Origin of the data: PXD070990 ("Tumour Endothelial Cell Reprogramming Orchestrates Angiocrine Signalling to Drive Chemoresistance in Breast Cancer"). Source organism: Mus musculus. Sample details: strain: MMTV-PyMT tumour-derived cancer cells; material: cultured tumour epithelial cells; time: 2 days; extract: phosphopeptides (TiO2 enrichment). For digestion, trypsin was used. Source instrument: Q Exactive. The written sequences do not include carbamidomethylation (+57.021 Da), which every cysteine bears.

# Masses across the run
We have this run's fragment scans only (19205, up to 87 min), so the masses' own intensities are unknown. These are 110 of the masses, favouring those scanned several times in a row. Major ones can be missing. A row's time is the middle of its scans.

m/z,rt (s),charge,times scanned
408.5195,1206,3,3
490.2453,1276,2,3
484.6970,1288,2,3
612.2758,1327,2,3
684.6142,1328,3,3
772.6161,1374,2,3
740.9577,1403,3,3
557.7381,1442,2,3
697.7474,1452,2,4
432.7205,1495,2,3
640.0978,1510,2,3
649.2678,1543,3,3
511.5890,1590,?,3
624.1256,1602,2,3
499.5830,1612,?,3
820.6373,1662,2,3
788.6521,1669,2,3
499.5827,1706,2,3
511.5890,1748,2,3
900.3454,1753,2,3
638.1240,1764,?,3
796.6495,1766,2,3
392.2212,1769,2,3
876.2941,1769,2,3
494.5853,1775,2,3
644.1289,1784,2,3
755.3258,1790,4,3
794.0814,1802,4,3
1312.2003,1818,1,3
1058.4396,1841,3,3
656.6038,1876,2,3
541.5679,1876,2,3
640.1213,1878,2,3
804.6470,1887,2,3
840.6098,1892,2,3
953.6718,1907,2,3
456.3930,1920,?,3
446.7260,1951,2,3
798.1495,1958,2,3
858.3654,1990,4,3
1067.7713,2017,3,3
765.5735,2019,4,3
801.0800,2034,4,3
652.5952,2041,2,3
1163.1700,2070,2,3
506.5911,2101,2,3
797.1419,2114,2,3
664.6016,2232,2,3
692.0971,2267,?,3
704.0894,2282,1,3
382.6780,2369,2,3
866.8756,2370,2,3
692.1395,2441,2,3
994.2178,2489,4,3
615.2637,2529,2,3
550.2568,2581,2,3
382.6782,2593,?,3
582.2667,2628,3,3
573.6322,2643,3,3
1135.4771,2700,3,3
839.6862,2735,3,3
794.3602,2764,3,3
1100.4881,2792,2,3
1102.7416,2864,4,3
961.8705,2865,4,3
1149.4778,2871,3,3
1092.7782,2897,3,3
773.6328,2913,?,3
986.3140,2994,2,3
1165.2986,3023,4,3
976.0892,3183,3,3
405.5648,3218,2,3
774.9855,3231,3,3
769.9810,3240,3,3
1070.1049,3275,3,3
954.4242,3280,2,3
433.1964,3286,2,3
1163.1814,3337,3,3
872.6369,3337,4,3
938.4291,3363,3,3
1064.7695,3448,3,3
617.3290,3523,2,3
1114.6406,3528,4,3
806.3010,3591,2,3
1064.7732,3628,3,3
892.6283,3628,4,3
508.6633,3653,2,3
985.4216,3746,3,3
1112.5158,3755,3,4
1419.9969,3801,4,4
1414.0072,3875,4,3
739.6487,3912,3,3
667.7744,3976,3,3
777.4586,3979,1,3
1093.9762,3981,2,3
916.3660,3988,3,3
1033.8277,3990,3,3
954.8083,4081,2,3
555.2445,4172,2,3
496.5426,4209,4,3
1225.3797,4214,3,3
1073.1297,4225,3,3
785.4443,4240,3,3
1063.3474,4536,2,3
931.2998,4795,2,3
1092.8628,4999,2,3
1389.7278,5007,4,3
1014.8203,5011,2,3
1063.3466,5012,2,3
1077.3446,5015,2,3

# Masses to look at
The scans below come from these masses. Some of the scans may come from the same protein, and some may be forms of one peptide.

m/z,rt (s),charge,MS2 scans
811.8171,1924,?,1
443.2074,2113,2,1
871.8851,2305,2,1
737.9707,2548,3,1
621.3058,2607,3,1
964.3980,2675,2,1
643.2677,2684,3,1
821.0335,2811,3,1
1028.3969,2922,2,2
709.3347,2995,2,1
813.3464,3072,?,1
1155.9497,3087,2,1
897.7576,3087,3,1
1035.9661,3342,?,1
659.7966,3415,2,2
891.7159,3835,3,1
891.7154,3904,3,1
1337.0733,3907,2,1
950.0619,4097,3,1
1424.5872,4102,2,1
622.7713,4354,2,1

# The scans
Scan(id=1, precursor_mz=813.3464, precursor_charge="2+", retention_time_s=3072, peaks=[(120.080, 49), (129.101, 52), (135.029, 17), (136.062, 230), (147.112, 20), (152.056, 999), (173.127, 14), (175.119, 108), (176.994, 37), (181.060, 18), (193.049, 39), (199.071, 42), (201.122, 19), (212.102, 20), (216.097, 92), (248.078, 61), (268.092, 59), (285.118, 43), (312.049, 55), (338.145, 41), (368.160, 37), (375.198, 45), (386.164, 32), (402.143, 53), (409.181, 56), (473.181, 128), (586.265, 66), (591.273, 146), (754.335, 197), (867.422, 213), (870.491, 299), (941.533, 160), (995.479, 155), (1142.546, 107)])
Putative peptide: SQS[+79.9663]TFQLYSEAER
Estimated probability: 0.90
Runners-up: SQST[+79.9663]FQLYSEAER (prob. 0.05)
Localization is not certain.
Source protein: Protein Shroom3 (Shroom3, Q9QXN0)
Ions assigned under the best match: 867.422 -> y7+; 754.335 -> y6+; 995.479 -> y8+; 591.273 -> y5+; 175.119 -> y1+; 1142.546 -> y9+; 216.097 -> b2+; 120.080 -> immonium F; 375.198 -> y3+; 285.118 -> b3-H3PO4+; 199.071 -> b2-NH3+; 386.164 -> b4-H3PO4+

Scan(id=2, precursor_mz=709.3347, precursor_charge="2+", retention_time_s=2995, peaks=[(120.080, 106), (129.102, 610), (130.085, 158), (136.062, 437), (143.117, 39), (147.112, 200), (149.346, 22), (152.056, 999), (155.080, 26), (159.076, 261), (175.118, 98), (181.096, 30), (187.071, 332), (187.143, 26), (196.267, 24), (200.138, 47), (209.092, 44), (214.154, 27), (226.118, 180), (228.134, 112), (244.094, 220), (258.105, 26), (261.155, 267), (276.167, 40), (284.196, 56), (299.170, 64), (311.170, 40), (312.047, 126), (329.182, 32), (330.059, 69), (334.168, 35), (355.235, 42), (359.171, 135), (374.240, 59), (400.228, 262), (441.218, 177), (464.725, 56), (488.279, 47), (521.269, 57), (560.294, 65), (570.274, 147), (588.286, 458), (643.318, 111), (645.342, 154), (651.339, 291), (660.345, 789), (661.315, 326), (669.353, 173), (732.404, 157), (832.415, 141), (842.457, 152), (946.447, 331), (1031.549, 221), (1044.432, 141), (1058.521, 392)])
Putative peptide: RQSS[+79.9663]FPFNLNK
Estimated probability: 0.70
Runners-up: RQS[+79.9663]SFPFNLNK (prob. 0.30)
Localization is not certain.
Source protein: Serine/threonine-protein phosphatase 2A 56 kDa regulatory subunit (Ppp2r5d, Q7TNL5)
Ions assigned under the best match: 660.345 -> p-H3PO4++; 129.102 -> y1-H2O+; 588.286 -> b5-H3PO4+; 946.447 -> b8-H3PO4+; 261.155 -> y2+; 147.112 -> y1+; 441.218 -> b4-H3PO4+; 130.085 -> y1-NH3+; 732.404 -> y6+; 1044.432 -> b8+; 832.415 -> b7-H3PO4+; 359.171 -> int. PFN; 120.080 -> immonium F; 374.240 -> y3+; 488.279 -> y4+

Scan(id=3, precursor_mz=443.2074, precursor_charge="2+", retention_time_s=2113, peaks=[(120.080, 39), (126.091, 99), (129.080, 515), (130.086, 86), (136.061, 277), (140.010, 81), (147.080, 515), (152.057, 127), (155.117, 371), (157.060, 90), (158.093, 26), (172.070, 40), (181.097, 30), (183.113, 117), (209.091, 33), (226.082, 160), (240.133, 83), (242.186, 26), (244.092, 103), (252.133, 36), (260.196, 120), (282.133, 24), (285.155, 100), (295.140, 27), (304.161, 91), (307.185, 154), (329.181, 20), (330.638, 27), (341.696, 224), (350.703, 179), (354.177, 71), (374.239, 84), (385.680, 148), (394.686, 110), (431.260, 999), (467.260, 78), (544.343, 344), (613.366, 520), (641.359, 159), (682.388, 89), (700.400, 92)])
Putative peptide: SSS[+79.9663]LGNLK
Estimated probability: 0.95
Runners-up: SS[+79.9663]SLGNLK (prob. 0.05)
Localization is not certain.
Source protein: Liprin-beta-1 (Ppfibp1, Q8C8U0)
Ions assigned under the best match: 431.260 -> y4+; 613.366 -> y6-H3PO4+; 544.343 -> y5+; 350.703 -> y7-H3PO4++; 307.185 -> y6-H3PO4++; 260.196 -> y2+; 244.092 -> b3-H3PO4+; 285.155 -> int. LGN; 700.400 -> y7-H3PO4+; 157.060 -> b2-H2O+; 130.086 -> y1-NH3+; 374.239 -> y3+; 172.070 -> int. GN; 242.186 -> y2-H2O+

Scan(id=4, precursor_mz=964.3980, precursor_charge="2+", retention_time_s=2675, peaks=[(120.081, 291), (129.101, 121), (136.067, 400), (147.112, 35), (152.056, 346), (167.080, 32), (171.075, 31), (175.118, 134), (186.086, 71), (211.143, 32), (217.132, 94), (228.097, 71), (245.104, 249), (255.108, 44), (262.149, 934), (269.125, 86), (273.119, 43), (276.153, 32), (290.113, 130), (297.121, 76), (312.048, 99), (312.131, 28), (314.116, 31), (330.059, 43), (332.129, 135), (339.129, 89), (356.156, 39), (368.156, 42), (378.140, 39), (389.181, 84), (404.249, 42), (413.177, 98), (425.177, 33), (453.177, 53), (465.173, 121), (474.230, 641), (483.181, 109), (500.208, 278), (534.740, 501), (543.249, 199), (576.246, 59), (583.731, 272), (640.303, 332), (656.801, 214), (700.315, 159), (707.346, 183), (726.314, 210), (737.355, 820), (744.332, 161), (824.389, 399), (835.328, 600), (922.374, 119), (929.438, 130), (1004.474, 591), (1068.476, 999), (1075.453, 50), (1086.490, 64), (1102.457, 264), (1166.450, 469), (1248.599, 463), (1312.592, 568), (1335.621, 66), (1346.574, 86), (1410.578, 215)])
Putative peptide: GSQGTSPFPM[+15.9949]SPPS[+79.9663]PDSR
Estimated probability: 0.99
Source protein: Liprin-beta-1 (Ppfibp1, Q8C8U0)
Ions assigned: 1068.476 -> y10-H3PO4+; 262.149 -> y2+; 737.355 -> y7-H3PO4+; 474.230 -> y4+; 835.328 -> y7+; 1312.592 -> y12-H3PO4+; 534.740 -> y10-H3PO4++; 1166.450 -> y10+; 824.389 -> y8-H3PO4+; 640.303 -> y6-H3PO4+; 120.081 -> immonium F; 500.208 -> b6-H2O+; 583.731 -> y10++; 1102.457 -> y10-CH4SO+; 1410.578 -> y12+; 656.801 -> y12-H3PO4++; 543.249 -> y5-H3PO4+; 744.332 -> b8-H2O+; 700.315 -> y13-H3PO4++; 332.129 -> int. PM[+15.9949]S; 175.118 -> y1+; 922.374 -> y8+; 413.177 -> b5-H2O+; 1346.574 -> y12-CH4SO+; 186.086 -> int. QG; 576.246 -> int. PFPM[+15.9949]S; 1075.453 -> b11-H2O+; 255.108 -> b3-H2O+; 273.119 -> b3+; 314.116 -> int. PM[+15.9949]S-H2O; 312.131 -> b4-H2O+

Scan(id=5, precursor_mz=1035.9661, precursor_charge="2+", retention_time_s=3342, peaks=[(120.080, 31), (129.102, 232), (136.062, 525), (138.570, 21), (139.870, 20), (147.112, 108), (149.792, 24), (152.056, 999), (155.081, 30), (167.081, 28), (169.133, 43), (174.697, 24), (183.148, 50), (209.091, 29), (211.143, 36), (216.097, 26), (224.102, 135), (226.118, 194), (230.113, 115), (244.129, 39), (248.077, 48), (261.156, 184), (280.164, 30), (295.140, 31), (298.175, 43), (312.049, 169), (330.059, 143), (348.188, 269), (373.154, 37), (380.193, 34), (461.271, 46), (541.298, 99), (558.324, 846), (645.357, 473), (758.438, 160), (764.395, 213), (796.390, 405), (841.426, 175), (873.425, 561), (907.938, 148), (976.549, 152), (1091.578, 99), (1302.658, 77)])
Putative peptide: ASS[+79.9663]PGPQM[+15.9949]QDAFLSPLSNK
Estimated probability: 0.95
Source protein: Guanine nucleotide exchange factor subunit RIC1 (Ric1, Q69ZJ7)
Ions assigned: 558.324 -> y5+; 873.425 -> y16++; 645.357 -> y6+; 796.390 -> y14++; 348.188 -> y3+; 129.102 -> y1-H2O+; 764.395 -> y14-CH4SO++; 226.118 -> int. PQ; 261.156 -> y2+; 841.426 -> y16-CH4SO++; 758.438 -> y7+; 976.549 -> y9+; 907.938 -> y17-H3PO4++; 147.112 -> y1+; 541.298 -> y5-NH3+; 1091.578 -> y10+; 1302.658 -> y12-CH4SO+; 183.148 -> int. PL-CO; 461.271 -> y4+; 298.175 -> int. LSP; 244.129 -> y2-NH3+; 373.154 -> int. PQM[+15.9949]; 211.143 -> int. PL; 380.193 -> int. PGPQ; 120.080 -> immonium F; 155.081 -> int. PG; 280.164 -> int. LSP-H2O

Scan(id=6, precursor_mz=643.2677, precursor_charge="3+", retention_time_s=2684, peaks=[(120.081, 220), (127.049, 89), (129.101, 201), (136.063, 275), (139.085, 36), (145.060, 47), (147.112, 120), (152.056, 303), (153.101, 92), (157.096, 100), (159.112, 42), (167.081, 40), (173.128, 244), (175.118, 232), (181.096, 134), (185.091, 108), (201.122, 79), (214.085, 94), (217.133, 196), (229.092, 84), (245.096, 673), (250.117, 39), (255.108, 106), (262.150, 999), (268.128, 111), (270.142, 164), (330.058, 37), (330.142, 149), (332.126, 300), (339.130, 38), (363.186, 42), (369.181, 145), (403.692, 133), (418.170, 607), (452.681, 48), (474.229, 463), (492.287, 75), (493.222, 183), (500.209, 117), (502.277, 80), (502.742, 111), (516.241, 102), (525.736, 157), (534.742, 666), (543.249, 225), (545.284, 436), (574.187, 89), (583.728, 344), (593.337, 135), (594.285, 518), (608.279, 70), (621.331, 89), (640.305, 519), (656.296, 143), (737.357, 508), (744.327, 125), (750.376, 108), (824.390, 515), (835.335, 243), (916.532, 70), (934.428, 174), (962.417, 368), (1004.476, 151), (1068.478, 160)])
The same neutral mass as scan 4, at another charge and at about the same time. Shared peaks include scan 4's y1+, y2+, y4+, y7+ and y10++.
Putative peptide: GSQGTSPFPM[+15.9949]SPPS[+79.9663]PDSR
Estimated probability: 0.99
Source protein: Liprin-beta-1 (Ppfibp1, Q8C8U0)
Ions assigned: 262.150 -> y2+; 245.096 -> int. PM[+15.9949]; 534.742 -> y10-H3PO4++; 418.170 -> y7++; 640.305 -> y6-H3PO4+; 824.390 -> y8-H3PO4+; 737.357 -> y7-H3PO4+; 474.229 -> y4+; 583.728 -> y10++; 332.126 -> int. PM[+15.9949]S; 835.335 -> y7+; 175.118 -> y1+; 543.249 -> y5-H3PO4+; 120.081 -> immonium F; 1068.478 -> y10-H3PO4+; 330.142 -> b4+; 369.181 -> y7-H3PO4++; 744.327 -> b8-H2O+; 500.209 -> b6-H2O+; 185.091 -> int. SP; 255.108 -> b3-H2O+; 157.096 -> int. SP-CO; 127.049 -> b2-H2O+; 574.187 -> int. PPS[+79.9663]PD; 608.279 -> y11-H3PO4++; 452.681 -> y8-H2O++; 145.060 -> b2+; 167.081 -> int. SP-H2O

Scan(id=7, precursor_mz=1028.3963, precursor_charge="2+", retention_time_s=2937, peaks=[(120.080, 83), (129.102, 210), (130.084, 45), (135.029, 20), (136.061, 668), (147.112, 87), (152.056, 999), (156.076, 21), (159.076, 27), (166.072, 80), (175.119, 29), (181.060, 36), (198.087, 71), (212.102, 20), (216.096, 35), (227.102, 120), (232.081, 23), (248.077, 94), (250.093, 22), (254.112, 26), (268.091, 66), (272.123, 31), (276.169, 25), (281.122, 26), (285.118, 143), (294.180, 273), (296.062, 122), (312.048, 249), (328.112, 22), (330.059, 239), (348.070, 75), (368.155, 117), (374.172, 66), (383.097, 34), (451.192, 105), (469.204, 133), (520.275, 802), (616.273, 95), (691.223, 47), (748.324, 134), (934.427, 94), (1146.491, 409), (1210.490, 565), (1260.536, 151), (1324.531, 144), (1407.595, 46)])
Putative peptide: S[+79.9663]QSTTFNPDDM[+15.9949]SEPEFK
Estimated probability: 0.80
Runners-up: SQS[+79.9663]TTFNPDDM[+15.9949]SEPEFK (prob. 0.10)
Localization is not certain.
Source protein: Liprin-beta-1 (Ppfibp1, Q8C8U0)
Ions assigned under the best match: 520.275 -> y4+; 1210.490 -> y10+; 1146.491 -> y10-CH4SO+; 294.180 -> y2+; 129.102 -> y1-H2O+; 1260.536 -> y11-CH4SO+; 1324.531 -> y11+; 285.118 -> b3-H3PO4+; 748.324 -> b7-H3PO4+; 296.062 -> b2+; 147.112 -> y1+; 120.080 -> immonium F; 198.087 -> b2-H3PO4+; 374.172 -> int. PEF; 691.223 -> int. PDDM[+15.9949]SE; 1407.595 -> y12-CH4SO+; 383.097 -> b3+; 276.169 -> y2-H2O+; 328.112 -> int. PDD

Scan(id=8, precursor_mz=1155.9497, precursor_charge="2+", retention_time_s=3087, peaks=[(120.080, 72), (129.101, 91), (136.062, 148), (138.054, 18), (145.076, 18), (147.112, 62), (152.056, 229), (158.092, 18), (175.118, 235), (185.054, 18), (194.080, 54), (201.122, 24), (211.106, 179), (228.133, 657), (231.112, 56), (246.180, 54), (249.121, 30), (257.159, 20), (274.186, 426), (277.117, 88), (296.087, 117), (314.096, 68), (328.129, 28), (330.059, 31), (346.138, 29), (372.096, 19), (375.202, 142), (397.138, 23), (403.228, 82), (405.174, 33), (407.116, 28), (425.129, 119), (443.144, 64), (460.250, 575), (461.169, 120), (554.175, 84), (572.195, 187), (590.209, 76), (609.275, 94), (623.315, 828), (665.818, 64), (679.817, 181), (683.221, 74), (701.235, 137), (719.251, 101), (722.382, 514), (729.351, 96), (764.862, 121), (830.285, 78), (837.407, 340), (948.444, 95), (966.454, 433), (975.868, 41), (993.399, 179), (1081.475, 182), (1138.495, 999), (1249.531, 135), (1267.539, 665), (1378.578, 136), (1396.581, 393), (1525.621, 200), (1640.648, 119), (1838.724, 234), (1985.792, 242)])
Putative peptide: VQFES[+79.9663]DEEEGDEDVYGEVR
Estimated probability: 0.99
Source protein: U5 small nuclear ribonucleoprotein 200 kDa helicase (Snrnp200, Q6P4T2)
Ions assigned: 1138.495 -> y10+; 623.315 -> y5+; 1267.539 -> y11+; 228.133 -> b2+; 460.250 -> y4+; 722.382 -> y6+; 966.454 -> y8+; 274.186 -> y2+; 1396.581 -> y12+; 837.407 -> y7+; 1985.792 -> y17-H3PO4+; 175.118 -> y1+; 1838.724 -> y16-H3PO4+; 1525.621 -> y13+; 1081.475 -> y9+; 211.106 -> b2-NH3+; 993.399 -> y17-H3PO4++; 375.202 -> b3+; 1378.578 -> y12-H2O+; 1249.531 -> y11-H2O+; 1640.648 -> y14+; 948.444 -> y8-H2O+; 277.117 -> int. FE; 403.228 -> y3+; 120.080 -> immonium F; 405.174 -> int. QFE; 249.121 -> int. FE-CO; 257.159 -> y2-NH3+; 158.092 -> y1-NH3+

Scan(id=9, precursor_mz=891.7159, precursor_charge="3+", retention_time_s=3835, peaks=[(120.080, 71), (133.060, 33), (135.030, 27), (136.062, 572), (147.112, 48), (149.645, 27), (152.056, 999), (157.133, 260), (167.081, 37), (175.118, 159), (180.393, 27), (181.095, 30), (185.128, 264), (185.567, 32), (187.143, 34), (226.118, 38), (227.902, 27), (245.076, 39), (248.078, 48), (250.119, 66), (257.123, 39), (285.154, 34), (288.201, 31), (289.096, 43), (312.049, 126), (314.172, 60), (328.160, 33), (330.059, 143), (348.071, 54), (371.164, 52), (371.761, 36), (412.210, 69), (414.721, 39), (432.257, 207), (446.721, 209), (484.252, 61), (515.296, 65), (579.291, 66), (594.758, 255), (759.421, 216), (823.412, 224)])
Putative peptide: ALEYSNGIFDCQSPTS[+79.9663]PFM[+15.9949]GSLR
Estimated probability: 0.85
Source protein: Liprin-beta-1 (Ppfibp1, Q8C8U0)
Ions assigned: 185.128 -> b2+; 157.133 -> a2+; 594.758 -> y10++; 823.412 -> y7+; 446.721 -> y8-H3PO4++; 432.257 -> y4+; 175.118 -> y1+; 120.080 -> immonium F; 412.210 -> y7++; 579.291 -> y5+; 515.296 -> y5-CH4SO+; 314.172 -> b3+; 285.154 -> int. NGI; 288.201 -> y2+

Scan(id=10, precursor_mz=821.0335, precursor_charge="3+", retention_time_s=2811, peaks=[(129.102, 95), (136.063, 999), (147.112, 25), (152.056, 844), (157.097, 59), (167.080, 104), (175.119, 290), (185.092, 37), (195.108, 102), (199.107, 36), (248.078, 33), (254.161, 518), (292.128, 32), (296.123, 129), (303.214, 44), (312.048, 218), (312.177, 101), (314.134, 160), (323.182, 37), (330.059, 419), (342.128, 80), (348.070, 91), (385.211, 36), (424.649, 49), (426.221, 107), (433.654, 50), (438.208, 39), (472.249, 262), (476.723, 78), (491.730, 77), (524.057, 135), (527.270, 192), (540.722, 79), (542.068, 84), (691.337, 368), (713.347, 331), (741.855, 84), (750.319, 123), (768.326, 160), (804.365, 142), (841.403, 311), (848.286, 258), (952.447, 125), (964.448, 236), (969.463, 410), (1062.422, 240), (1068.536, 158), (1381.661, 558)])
Putative peptide: RPS[+79.9663]DENSITPSEVQQWTNHR
Estimated probability: 0.90
Runners-up: RPSDENS[+79.9663]ITPSEVQQWTNHR (prob. 0.05)
Localization is not certain.
Source protein: Liprin-beta-1 (Ppfibp1, Q8C8U0)
Ions assigned under the best match: 1381.661 -> y11+; 254.161 -> b2+; 969.463 -> y7+; 691.337 -> y11++; 713.347 -> y5+; 841.403 -> y6+; 175.119 -> y1+; 848.286 -> b7-H2O+; 1062.422 -> b9-H2O+; 527.270 -> y4+; 314.134 -> int. PSE; 768.326 -> b7-H3PO4+; 1068.536 -> y8+; 296.123 -> int. PSE-H2O; 952.447 -> y7-NH3+; 426.221 -> y3+; 167.080 -> int. PS-H2O; 312.177 -> y2+; 741.855 -> y12++; 540.722 -> b9++; 476.723 -> y7-NH3++; 491.730 -> b9-H3PO4++; 157.097 -> int. PS-CO; 433.654 -> b7++; 424.649 -> b7-H2O++; 438.208 -> b4-H3PO4+; 323.182 -> b3-H3PO4+; 185.092 -> int. PS; 199.107 -> int. TP

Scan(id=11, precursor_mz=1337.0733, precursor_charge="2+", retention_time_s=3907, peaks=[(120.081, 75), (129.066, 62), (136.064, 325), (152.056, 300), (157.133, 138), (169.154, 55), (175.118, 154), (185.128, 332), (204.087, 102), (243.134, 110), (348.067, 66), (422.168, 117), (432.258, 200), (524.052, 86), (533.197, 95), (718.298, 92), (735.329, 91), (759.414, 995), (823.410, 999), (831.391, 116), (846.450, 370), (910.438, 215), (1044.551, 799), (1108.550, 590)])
Same neutral mass as scan 9, at another charge. A modification may sit on another residue here, which would move the fragments between the two sites. Recurring here: scan 9's b2+, y1+, y4+ and y7+.
Putative peptide: ALEYSNGIFDCQS[+79.9663]PTSPFM[+15.9949]GSLR
Estimated probability: 0.90
Source protein: Liprin-beta-1 (Ppfibp1, Q8C8U0)
Ions assigned: 823.410 -> y7+; 759.414 -> y7-CH4SO+; 1044.551 -> y10-CH4SO+; 1108.550 -> y10+; 846.450 -> y8-CH4SO+; 185.128 -> b2+; 910.438 -> y8+; 432.258 -> y4+; 175.118 -> y1+; 157.133 -> a2+; 422.168 -> int. YSNG; 831.391 -> b8-NH3+; 243.134 -> int. LE; 718.298 -> b7-NH3+; 735.329 -> b7+; 120.081 -> immonium F

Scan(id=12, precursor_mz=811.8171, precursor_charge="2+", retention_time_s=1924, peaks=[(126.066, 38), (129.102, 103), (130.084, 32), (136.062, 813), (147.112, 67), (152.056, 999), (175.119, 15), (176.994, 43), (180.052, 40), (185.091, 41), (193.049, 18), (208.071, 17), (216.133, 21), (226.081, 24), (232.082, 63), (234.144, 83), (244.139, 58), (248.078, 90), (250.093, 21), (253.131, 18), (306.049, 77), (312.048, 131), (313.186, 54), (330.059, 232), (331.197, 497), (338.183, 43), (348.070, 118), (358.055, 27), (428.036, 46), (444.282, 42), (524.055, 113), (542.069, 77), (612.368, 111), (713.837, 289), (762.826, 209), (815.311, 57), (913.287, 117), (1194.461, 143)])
Putative peptide: RSS[+79.9663]DTCGS[+79.9663]PALPSK
Estimated probability: 0.55
Runners-up: RSSDT[+79.9663]CGS[+79.9663]PALPSK (prob. 0.15); RS[+79.9663]SDTCGS[+79.9663]PALPSK (prob. 0.10)
Localization is not certain.
Source protein: Amyloid beta A4 precursor protein-binding family B member 1-interacting protein (Apbb1ip, Q8R5A3)
Ions assigned under the best match: 331.197 -> y3+; 762.826 -> p-H3PO4++; 1194.461 -> b11-H3PO4+; 913.287 -> b8-H3PO4+; 612.368 -> y6+; 129.102 -> y1-H2O+; 234.144 -> y2+; 147.112 -> y1+; 244.139 -> b2+; 313.186 -> y3-H2O+; 444.282 -> y4+; 130.084 -> y1-NH3+; 216.133 -> y2-H2O+

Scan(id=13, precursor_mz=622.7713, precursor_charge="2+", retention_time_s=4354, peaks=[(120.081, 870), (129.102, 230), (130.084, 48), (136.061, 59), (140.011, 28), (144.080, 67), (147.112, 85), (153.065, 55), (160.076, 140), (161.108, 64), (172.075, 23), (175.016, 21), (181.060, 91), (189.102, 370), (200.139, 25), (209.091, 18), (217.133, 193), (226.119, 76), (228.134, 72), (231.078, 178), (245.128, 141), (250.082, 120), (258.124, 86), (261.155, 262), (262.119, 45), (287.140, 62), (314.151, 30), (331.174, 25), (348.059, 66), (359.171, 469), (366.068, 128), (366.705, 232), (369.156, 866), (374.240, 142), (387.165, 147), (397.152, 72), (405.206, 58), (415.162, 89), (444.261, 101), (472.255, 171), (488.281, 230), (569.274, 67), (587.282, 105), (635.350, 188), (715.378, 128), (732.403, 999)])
Putative peptide: [-17.0265]-QS[+79.9663]SFPFNLNK
Estimated probability: 0.75
Runners-up: [-17.0265]-QSS[+79.9663]FPFNLNK (prob. 0.25)
Localization is not certain.
Source protein: Serine/threonine-protein phosphatase 2A 56 kDa regulatory subunit (Ppp2r5d, Q7TNL5)
Ions assigned under the best match: 732.403 -> y6+; 120.081 -> immonium F; 359.171 -> int. PFN; 261.155 -> y2+; 366.705 -> y6++; 488.281 -> y4+; 129.102 -> y1-H2O+; 217.133 -> int. FP-CO; 635.350 -> y5+; 472.255 -> int. PFNL; 374.240 -> y3+; 245.128 -> int. FP; 715.378 -> y6-NH3+; 366.068 -> b3+; 181.060 -> b2-H3PO4+; 415.162 -> b4-H3PO4+; 147.112 -> y1+; 228.134 -> int. NL; 348.059 -> b3-H2O+; 130.084 -> y1-NH3+; 262.119 -> int. FN; 200.139 -> int. NL-CO

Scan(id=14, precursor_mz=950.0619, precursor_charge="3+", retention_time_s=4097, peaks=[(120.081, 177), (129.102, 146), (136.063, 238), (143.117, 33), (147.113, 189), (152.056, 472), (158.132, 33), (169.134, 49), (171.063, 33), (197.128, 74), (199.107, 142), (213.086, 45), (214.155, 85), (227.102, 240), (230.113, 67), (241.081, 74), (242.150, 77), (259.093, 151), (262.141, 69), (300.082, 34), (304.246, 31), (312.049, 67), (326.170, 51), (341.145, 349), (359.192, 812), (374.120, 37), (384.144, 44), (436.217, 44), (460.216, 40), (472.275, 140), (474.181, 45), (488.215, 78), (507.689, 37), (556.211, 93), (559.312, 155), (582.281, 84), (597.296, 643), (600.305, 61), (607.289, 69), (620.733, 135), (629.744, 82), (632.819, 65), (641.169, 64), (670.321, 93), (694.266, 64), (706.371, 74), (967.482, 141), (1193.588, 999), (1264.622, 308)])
Putative peptide: QITQEDDDS[+79.9663]DEEVAPENFFSLPDK
Estimated probability: 0.85
Source protein: Papillary Renal Cell carcinoma (Translocation-associated) (Prcc, Q9EQC8)
Ions assigned: 1193.588 -> y10+; 359.192 -> y3+; 597.296 -> y10++; 341.145 -> int. PEN; 1264.622 -> y11+; 227.102 -> int. PE; 147.113 -> y1+; 120.081 -> immonium F; 559.312 -> y5+; 259.093 -> int. EE; 129.102 -> y1-H2O+; 199.107 -> int. PE-CO; 967.482 -> y8+; 472.275 -> y4+; 214.155 -> a2+; 582.281 -> b5-H2O+; 488.215 -> int. PENF; 242.150 -> b2+; 706.371 -> y6+; 241.081 -> int. EE-H2O; 262.141 -> y2+; 230.113 -> int. TQ; 632.819 -> y11++; 600.305 -> b5+; 326.170 -> b3-NH3+; 213.086 -> int. PD; 474.181 -> int. TQED; 374.120 -> int. DEE

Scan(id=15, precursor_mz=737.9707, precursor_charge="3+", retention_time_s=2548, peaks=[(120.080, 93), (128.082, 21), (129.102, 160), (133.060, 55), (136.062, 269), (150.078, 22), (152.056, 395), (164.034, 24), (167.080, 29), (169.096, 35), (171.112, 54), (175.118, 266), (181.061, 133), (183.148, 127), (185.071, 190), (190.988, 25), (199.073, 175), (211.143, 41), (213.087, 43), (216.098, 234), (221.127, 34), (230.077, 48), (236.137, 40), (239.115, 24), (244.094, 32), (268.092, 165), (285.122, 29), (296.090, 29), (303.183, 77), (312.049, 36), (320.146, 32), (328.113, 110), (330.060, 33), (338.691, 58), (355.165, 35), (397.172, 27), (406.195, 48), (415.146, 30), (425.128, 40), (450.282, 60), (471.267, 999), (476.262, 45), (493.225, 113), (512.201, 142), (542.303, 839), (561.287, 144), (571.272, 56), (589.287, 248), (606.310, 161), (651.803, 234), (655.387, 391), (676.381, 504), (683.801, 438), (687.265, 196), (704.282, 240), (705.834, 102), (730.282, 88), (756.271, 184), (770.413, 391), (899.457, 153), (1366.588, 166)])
Putative peptide: SQS[+79.9663]TTFNPDDM[+15.9949]SEPEFKR
Estimated probability: 0.45
Runners-up: SQST[+79.9663]TFNPDDM[+15.9949]SEPEFKR (prob. 0.25); SQSTT[+79.9663]FNPDDM[+15.9949]SEPEFKR (prob. 0.20)
Localization is not certain.
Source protein: Liprin-beta-1 (Ppfibp1, Q8C8U0)
Ions assigned under the best match: 676.381 -> y5+; 683.801 -> y11++; 175.118 -> y1+; 216.098 -> b2+; 651.803 -> y11-CH4SO++; 199.073 -> b2-NH3+; 1366.588 -> y11+; 328.113 -> int. PDD; 120.080 -> immonium F; 450.282 -> y3+; 338.691 -> y5++; 285.122 -> b3-H3PO4+

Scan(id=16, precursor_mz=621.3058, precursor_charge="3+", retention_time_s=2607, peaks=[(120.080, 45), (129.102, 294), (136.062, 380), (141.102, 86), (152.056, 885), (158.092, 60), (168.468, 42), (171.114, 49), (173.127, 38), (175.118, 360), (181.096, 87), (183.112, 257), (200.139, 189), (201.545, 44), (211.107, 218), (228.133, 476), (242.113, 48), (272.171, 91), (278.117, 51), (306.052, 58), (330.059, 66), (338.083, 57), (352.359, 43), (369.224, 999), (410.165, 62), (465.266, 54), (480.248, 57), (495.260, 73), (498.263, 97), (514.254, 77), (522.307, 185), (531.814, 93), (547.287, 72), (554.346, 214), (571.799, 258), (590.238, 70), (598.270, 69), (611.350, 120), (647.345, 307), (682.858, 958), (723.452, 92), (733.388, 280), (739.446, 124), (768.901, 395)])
Putative peptide: LNATAS[+79.9663]LEQDKIEPPR
Estimated probability: 0.99
Source protein: Wolframin (Wfs1, P56695)
Ions assigned: 369.224 -> y3+; 682.858 -> y12-H3PO4++; 228.133 -> b2+; 768.901 -> y14-H3PO4++; 175.118 -> y1+; 647.345 -> y11-H3PO4++; 733.388 -> y13-H3PO4++; 211.107 -> b2-NH3+; 200.139 -> a2+; 739.446 -> y6+; 611.350 -> y5+; 498.263 -> y4+; 272.171 -> y2+; 547.287 -> y9-H2O++; 158.092 -> y1-NH3+

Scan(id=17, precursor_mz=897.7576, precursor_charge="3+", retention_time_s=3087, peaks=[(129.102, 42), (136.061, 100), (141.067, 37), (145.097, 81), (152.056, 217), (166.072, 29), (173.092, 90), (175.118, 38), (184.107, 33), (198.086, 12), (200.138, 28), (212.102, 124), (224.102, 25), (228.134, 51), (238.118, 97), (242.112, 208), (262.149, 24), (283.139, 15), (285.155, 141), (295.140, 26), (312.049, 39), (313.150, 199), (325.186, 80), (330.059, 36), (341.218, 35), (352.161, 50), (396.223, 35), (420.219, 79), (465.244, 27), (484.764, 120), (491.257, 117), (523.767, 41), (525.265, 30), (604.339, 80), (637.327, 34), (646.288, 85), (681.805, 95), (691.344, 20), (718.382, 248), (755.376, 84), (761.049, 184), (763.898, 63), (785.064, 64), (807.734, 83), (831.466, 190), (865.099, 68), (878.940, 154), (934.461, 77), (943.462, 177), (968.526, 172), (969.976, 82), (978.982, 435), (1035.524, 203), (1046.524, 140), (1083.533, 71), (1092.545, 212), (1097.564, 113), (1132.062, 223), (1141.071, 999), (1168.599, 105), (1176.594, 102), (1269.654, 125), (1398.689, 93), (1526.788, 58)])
Putative peptide: TAS[+79.9663]APNLAETEKETAEHLNLAGTSR
Estimated probability: 0.95
Source protein: Liprin-beta-1 (Ppfibp1, Q8C8U0)
Ions assigned: 1141.071 -> y21++; 978.982 -> y18++; 718.382 -> y7+; 1132.062 -> y21-H2O++; 1092.545 -> y20++; 242.112 -> b3-H3PO4+; 1035.524 -> y19++; 313.150 -> b4-H3PO4+; 831.466 -> y8+; 943.462 -> y17++; 968.526 -> y9+; 878.940 -> y16++; 1269.654 -> y12+; 212.102 -> int. PN; 484.764 -> y9++; 491.257 -> y5+; 1097.564 -> y10+; 1168.599 -> y11+; 1176.594 -> y22++; 1398.689 -> y13+; 173.092 -> b2+; 969.976 -> y18-H2O++; 145.097 -> a2+; 325.186 -> int. PNL; 604.339 -> y6+; 420.219 -> y4+; 934.461 -> y17-H2O++; 1083.533 -> y20-H2O++; 865.099 -> p-H3PO4+++; 763.898 -> y14++; 1526.788 -> y14+; 228.134 -> int. NL; 175.118 -> y1+; 396.223 -> int. APNL; 341.218 -> int. LNL; 637.327 -> b7-H3PO4+; 184.107 -> int. PN-CO; 525.265 -> int. PNLAE; 200.138 -> int. NL-CO; 262.149 -> y2+; 283.139 -> int. APN

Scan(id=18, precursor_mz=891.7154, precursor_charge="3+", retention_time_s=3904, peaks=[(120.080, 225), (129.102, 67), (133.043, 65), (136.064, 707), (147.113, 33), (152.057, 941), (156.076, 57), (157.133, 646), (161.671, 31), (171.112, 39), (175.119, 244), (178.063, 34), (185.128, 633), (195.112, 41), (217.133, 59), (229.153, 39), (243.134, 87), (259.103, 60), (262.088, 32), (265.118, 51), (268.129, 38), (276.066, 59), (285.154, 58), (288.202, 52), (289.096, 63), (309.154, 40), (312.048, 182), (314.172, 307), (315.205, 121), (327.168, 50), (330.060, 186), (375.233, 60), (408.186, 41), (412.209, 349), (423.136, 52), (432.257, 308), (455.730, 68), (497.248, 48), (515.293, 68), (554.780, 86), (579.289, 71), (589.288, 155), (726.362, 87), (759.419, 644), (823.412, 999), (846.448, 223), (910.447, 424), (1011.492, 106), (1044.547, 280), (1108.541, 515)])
Same precursor as scan 9. A modification may sit on another residue here, which would move the fragments between the two sites. The peaks in common include scan 9's b2+, b3+, y1+, y2+, y4+, y5+, y7+ and y7++.
Putative peptide: ALEYSNGIFDCQS[+79.9663]PTSPFM[+15.9949]GSLR
Estimated probability: 0.95
Source protein: Liprin-beta-1 (Ppfibp1, Q8C8U0)
Ions assigned: 823.412 -> y7+; 157.133 -> a2+; 759.419 -> y7-CH4SO+; 185.128 -> b2+; 1108.541 -> y10+; 910.447 -> y8+; 412.209 -> y7++; 432.257 -> y4+; 314.172 -> b3+; 1044.547 -> y10-CH4SO+; 175.119 -> y1+; 120.080 -> immonium F; 846.448 -> y8-CH4SO+; 589.288 -> y11-H3PO4++; 1011.492 -> y9+; 726.362 -> y6+; 243.134 -> int. LE; 554.780 -> y10++; 579.289 -> y5+; 455.730 -> y8++; 515.293 -> y5-CH4SO+; 133.043 -> immonium C(cam); 289.096 -> int. CQ; 375.233 -> y3+; 259.103 -> int. SNG; 276.066 -> int. DC; 285.154 -> int. NGI; 423.136 -> int. FDC; 288.202 -> y2+; 497.248 -> y9-H2O++; 171.112 -> int. GI

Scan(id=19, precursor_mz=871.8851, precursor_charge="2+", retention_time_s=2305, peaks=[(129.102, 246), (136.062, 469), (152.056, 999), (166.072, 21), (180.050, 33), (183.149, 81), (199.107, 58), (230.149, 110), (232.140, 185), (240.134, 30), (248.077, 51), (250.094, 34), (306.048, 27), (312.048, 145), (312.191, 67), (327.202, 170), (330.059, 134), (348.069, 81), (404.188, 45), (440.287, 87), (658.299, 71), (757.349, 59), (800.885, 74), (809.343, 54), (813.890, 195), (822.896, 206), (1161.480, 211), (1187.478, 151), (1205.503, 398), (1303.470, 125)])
Putative peptide: LPTKPETS[+79.9663]FEEGDGR
Estimated probability: 0.65
Runners-up: LPTKPET[+79.9663]SFEEGDGR (prob. 0.25)
Localization is not certain.
Source protein: Liprin-beta-1 (Ppfibp1, Q8C8U0)
Ions assigned under the best match: 1205.503 -> y11-H3PO4+; 822.896 -> p-H3PO4++; 232.140 -> y2+; 327.202 -> int. PTK; 1303.470 -> y11+; 440.287 -> b4+; 183.149 -> a2+; 312.191 -> b3+; 809.343 -> y7+; 404.188 -> y4+

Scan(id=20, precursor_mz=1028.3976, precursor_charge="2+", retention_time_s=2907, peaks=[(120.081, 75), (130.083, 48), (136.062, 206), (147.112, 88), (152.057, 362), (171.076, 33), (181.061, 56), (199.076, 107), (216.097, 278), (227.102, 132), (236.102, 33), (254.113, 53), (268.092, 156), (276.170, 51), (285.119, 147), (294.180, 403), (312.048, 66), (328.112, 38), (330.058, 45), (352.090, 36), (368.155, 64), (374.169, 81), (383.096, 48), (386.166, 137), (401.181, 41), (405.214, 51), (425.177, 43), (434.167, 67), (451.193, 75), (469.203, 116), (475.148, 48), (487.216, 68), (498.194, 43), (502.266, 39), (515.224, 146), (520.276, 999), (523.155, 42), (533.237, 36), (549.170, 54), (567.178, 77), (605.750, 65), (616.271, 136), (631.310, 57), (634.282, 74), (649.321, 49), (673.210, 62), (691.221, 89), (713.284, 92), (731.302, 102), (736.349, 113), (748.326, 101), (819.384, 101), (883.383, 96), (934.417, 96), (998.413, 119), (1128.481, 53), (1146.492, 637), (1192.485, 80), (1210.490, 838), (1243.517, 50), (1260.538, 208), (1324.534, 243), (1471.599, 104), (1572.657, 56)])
Putative peptide: SQS[+79.9663]TTFNPDDM[+15.9949]SEPEFK
Estimated probability: 0.98
Source protein: Liprin-beta-1 (Ppfibp1, Q8C8U0)
Ions assigned: 520.276 -> y4+; 1210.490 -> y10+; 1146.492 -> y10-CH4SO+; 294.180 -> y2+; 216.097 -> b2+; 1324.534 -> y11+; 1260.538 -> y11-CH4SO+; 285.119 -> b3-H3PO4+; 386.166 -> b4-H3PO4+; 227.102 -> int. EP; 998.413 -> y8+; 736.349 -> y6+; 1471.599 -> y12+; 748.326 -> b7-H3PO4+; 819.384 -> y7-CH4SO+; 883.383 -> y7+; 934.417 -> y8-CH4SO+; 691.221 -> int. PDDM[+15.9949]SE; 147.112 -> y1+; 374.169 -> int. PEF; 1192.485 -> y10-H2O+; 567.178 -> b5-H2O+; 120.081 -> immonium F; 634.282 -> b6-H3PO4+; 487.216 -> b5-H3PO4+; 605.750 -> y10++; 631.310 -> y5-H2O+; 1572.657 -> y13+; 405.214 -> y3-H2O+; 276.170 -> y2-H2O+; 649.321 -> y5+; 475.148 -> int. PDDM[+15.9949]; 383.096 -> b3+; 502.266 -> y4-H2O+; 328.112 -> int. PDD

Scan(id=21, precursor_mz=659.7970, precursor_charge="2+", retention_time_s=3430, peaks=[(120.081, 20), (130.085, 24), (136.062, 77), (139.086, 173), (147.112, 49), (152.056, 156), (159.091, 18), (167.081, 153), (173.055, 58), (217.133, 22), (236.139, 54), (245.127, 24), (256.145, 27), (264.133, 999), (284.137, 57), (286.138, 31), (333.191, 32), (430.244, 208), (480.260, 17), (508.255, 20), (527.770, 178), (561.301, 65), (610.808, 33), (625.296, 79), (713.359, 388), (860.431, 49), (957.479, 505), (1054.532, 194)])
Putative peptide: S[+79.9663]PPPFPGEPWK
Estimated probability: 0.99
Source protein: Heat shock protein beta-8 (Hspb8, Q9JK92)
Ions assigned: 264.133 -> b3-H3PO4+; 957.479 -> y8+; 713.359 -> y6+; 430.244 -> y3+; 1054.532 -> y9+; 527.770 -> y9++; 167.081 -> b2-H3PO4+; 625.296 -> int. PPFPGE; 284.137 -> int. PW; 860.431 -> y7+; 147.112 -> y1+; 610.808 -> p-H3PO4++; 333.191 -> y2+; 256.145 -> int. PW-CO; 245.127 -> int. PF; 130.085 -> y1-NH3+; 217.133 -> int. PF-CO; 120.081 -> immonium F; 508.255 -> b5-H3PO4+; 159.091 -> immonium W

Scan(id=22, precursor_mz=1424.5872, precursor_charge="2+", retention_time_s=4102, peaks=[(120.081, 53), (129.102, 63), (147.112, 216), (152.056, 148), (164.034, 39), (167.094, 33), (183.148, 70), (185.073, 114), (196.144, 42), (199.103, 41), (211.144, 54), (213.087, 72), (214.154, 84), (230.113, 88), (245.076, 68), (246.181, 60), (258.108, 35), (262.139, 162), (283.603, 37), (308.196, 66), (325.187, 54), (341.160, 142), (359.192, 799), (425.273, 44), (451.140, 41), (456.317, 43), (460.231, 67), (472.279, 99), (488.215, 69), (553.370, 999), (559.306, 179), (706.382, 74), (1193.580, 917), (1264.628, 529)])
Same neutral mass as scan 14, at another charge and at about the same time. Recurring here: that scan's y1+, y2+, y3+, y4+, y5+, y6+, y10+ and y11+.
Putative peptide: QITQEDDDS[+79.9663]DEEVAPENFFSLPDK
Estimated probability: 0.55
Runners-up: QIT[+79.9663]QEDDDSDEEVAPENFFSLPDK (prob. 0.35)
Localization is not certain.
Source protein: Papillary Renal Cell carcinoma (Translocation-associated) (Prcc, Q9EQC8)
Ions assigned under the best match: 1193.580 -> y10+; 359.192 -> y3+; 1264.628 -> y11+; 147.112 -> y1+; 559.306 -> y5+; 262.139 -> y2+; 472.279 -> y4+; 230.113 -> int. TQ; 214.154 -> a2+; 706.382 -> y6+; 213.087 -> int. PD; 183.148 -> int. LP-CO; 488.215 -> int. PENF; 245.076 -> int. ED; 129.102 -> y1-H2O+; 325.187 -> b3-H2O+; 211.144 -> int. LP; 120.081 -> immonium F; 258.108 -> int. QE

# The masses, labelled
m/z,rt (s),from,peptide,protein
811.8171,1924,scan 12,RSS[+79.9663]DTCGS[+79.9663]PALPSK (site uncertain),Apbb1ip
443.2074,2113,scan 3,SSS[+79.9663]LGNLK (site uncertain),Ppfibp1
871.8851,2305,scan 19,LPTKPETS[+79.9663]FEEGDGR (site uncertain),Ppfibp1
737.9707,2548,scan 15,SQS[+79.9663]TTFNPDDM[+15.9949]SEPEFKR (site uncertain),Ppfibp1
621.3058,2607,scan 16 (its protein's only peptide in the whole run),LNATAS[+79.9663]LEQDKIEPPR,Wfs1 (rests on one peptide)
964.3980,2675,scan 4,GSQGTSPFPM[+15.9949]SPPS[+79.9663]PDSR,Ppfibp1
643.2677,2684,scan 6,GSQGTSPFPM[+15.9949]SPPS[+79.9663]PDSR,Ppfibp1
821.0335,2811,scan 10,RPS[+79.9663]DENSITPSEVQQWTNHR (site uncertain),Ppfibp1
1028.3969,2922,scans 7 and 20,SQS[+79.9663]TTFNPDDM[+15.9949]SEPEFK,Ppfibp1
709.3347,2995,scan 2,RQSS[+79.9663]FPFNLNK (site uncertain),Ppp2r5d
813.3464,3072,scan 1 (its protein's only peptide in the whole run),SQS[+79.9663]TFQLYSEAER (site uncertain),Shroom3 (rests on one peptide)
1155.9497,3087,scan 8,VQFES[+79.9663]DEEEGDEDVYGEVR,Snrnp200
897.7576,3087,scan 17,TAS[+79.9663]APNLAETEKETAEHLNLAGTSR,Ppfibp1
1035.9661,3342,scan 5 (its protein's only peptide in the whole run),ASS[+79.9663]PGPQM[+15.9949]QDAFLSPLSNK,Ric1 (rests on one peptide)
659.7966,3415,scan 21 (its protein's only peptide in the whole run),S[+79.9663]PPPFPGEPWK,Hspb8 (rests on one peptide)
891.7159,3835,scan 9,ALEYSNGIFDCQSPTS[+79.9663]PFM[+15.9949]GSLR,Ppfibp1
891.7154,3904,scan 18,ALEYSNGIFDCQS[+79.9663]PTSPFM[+15.9949]GSLR,Ppfibp1
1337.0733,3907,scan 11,ALEYSNGIFDCQS[+79.9663]PTSPFM[+15.9949]GSLR,Ppfibp1
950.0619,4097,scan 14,QITQEDDDS[+79.9663]DEEVAPENFFSLPDK,Prcc
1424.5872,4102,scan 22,QITQEDDDS[+79.9663]DEEVAPENFFSLPDK (site uncertain),Prcc
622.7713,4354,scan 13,[-17.0265]-QS[+79.9663]SFPFNLNK (site uncertain),Ppp2r5d

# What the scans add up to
- Scans 2 and 13: 2 peptides of Serine/threonine-protein phosphatase 2A 56 kDa regulatory subunit (Ppp2r5d, Q7TNL5). These scans cover residues 79-89 of its 595 residues.
- Scans 3, 4, 6, 7, 9, 10, 11, 15, 17, 18, 19 and 20: 8 peptides of Liprin-beta-1 (Ppfibp1, Q8C8U0). These scans cover residues 25-47, 396-410, 433-440, 498-522, 525-542, 558-575 and 751-770 of its 969 residues.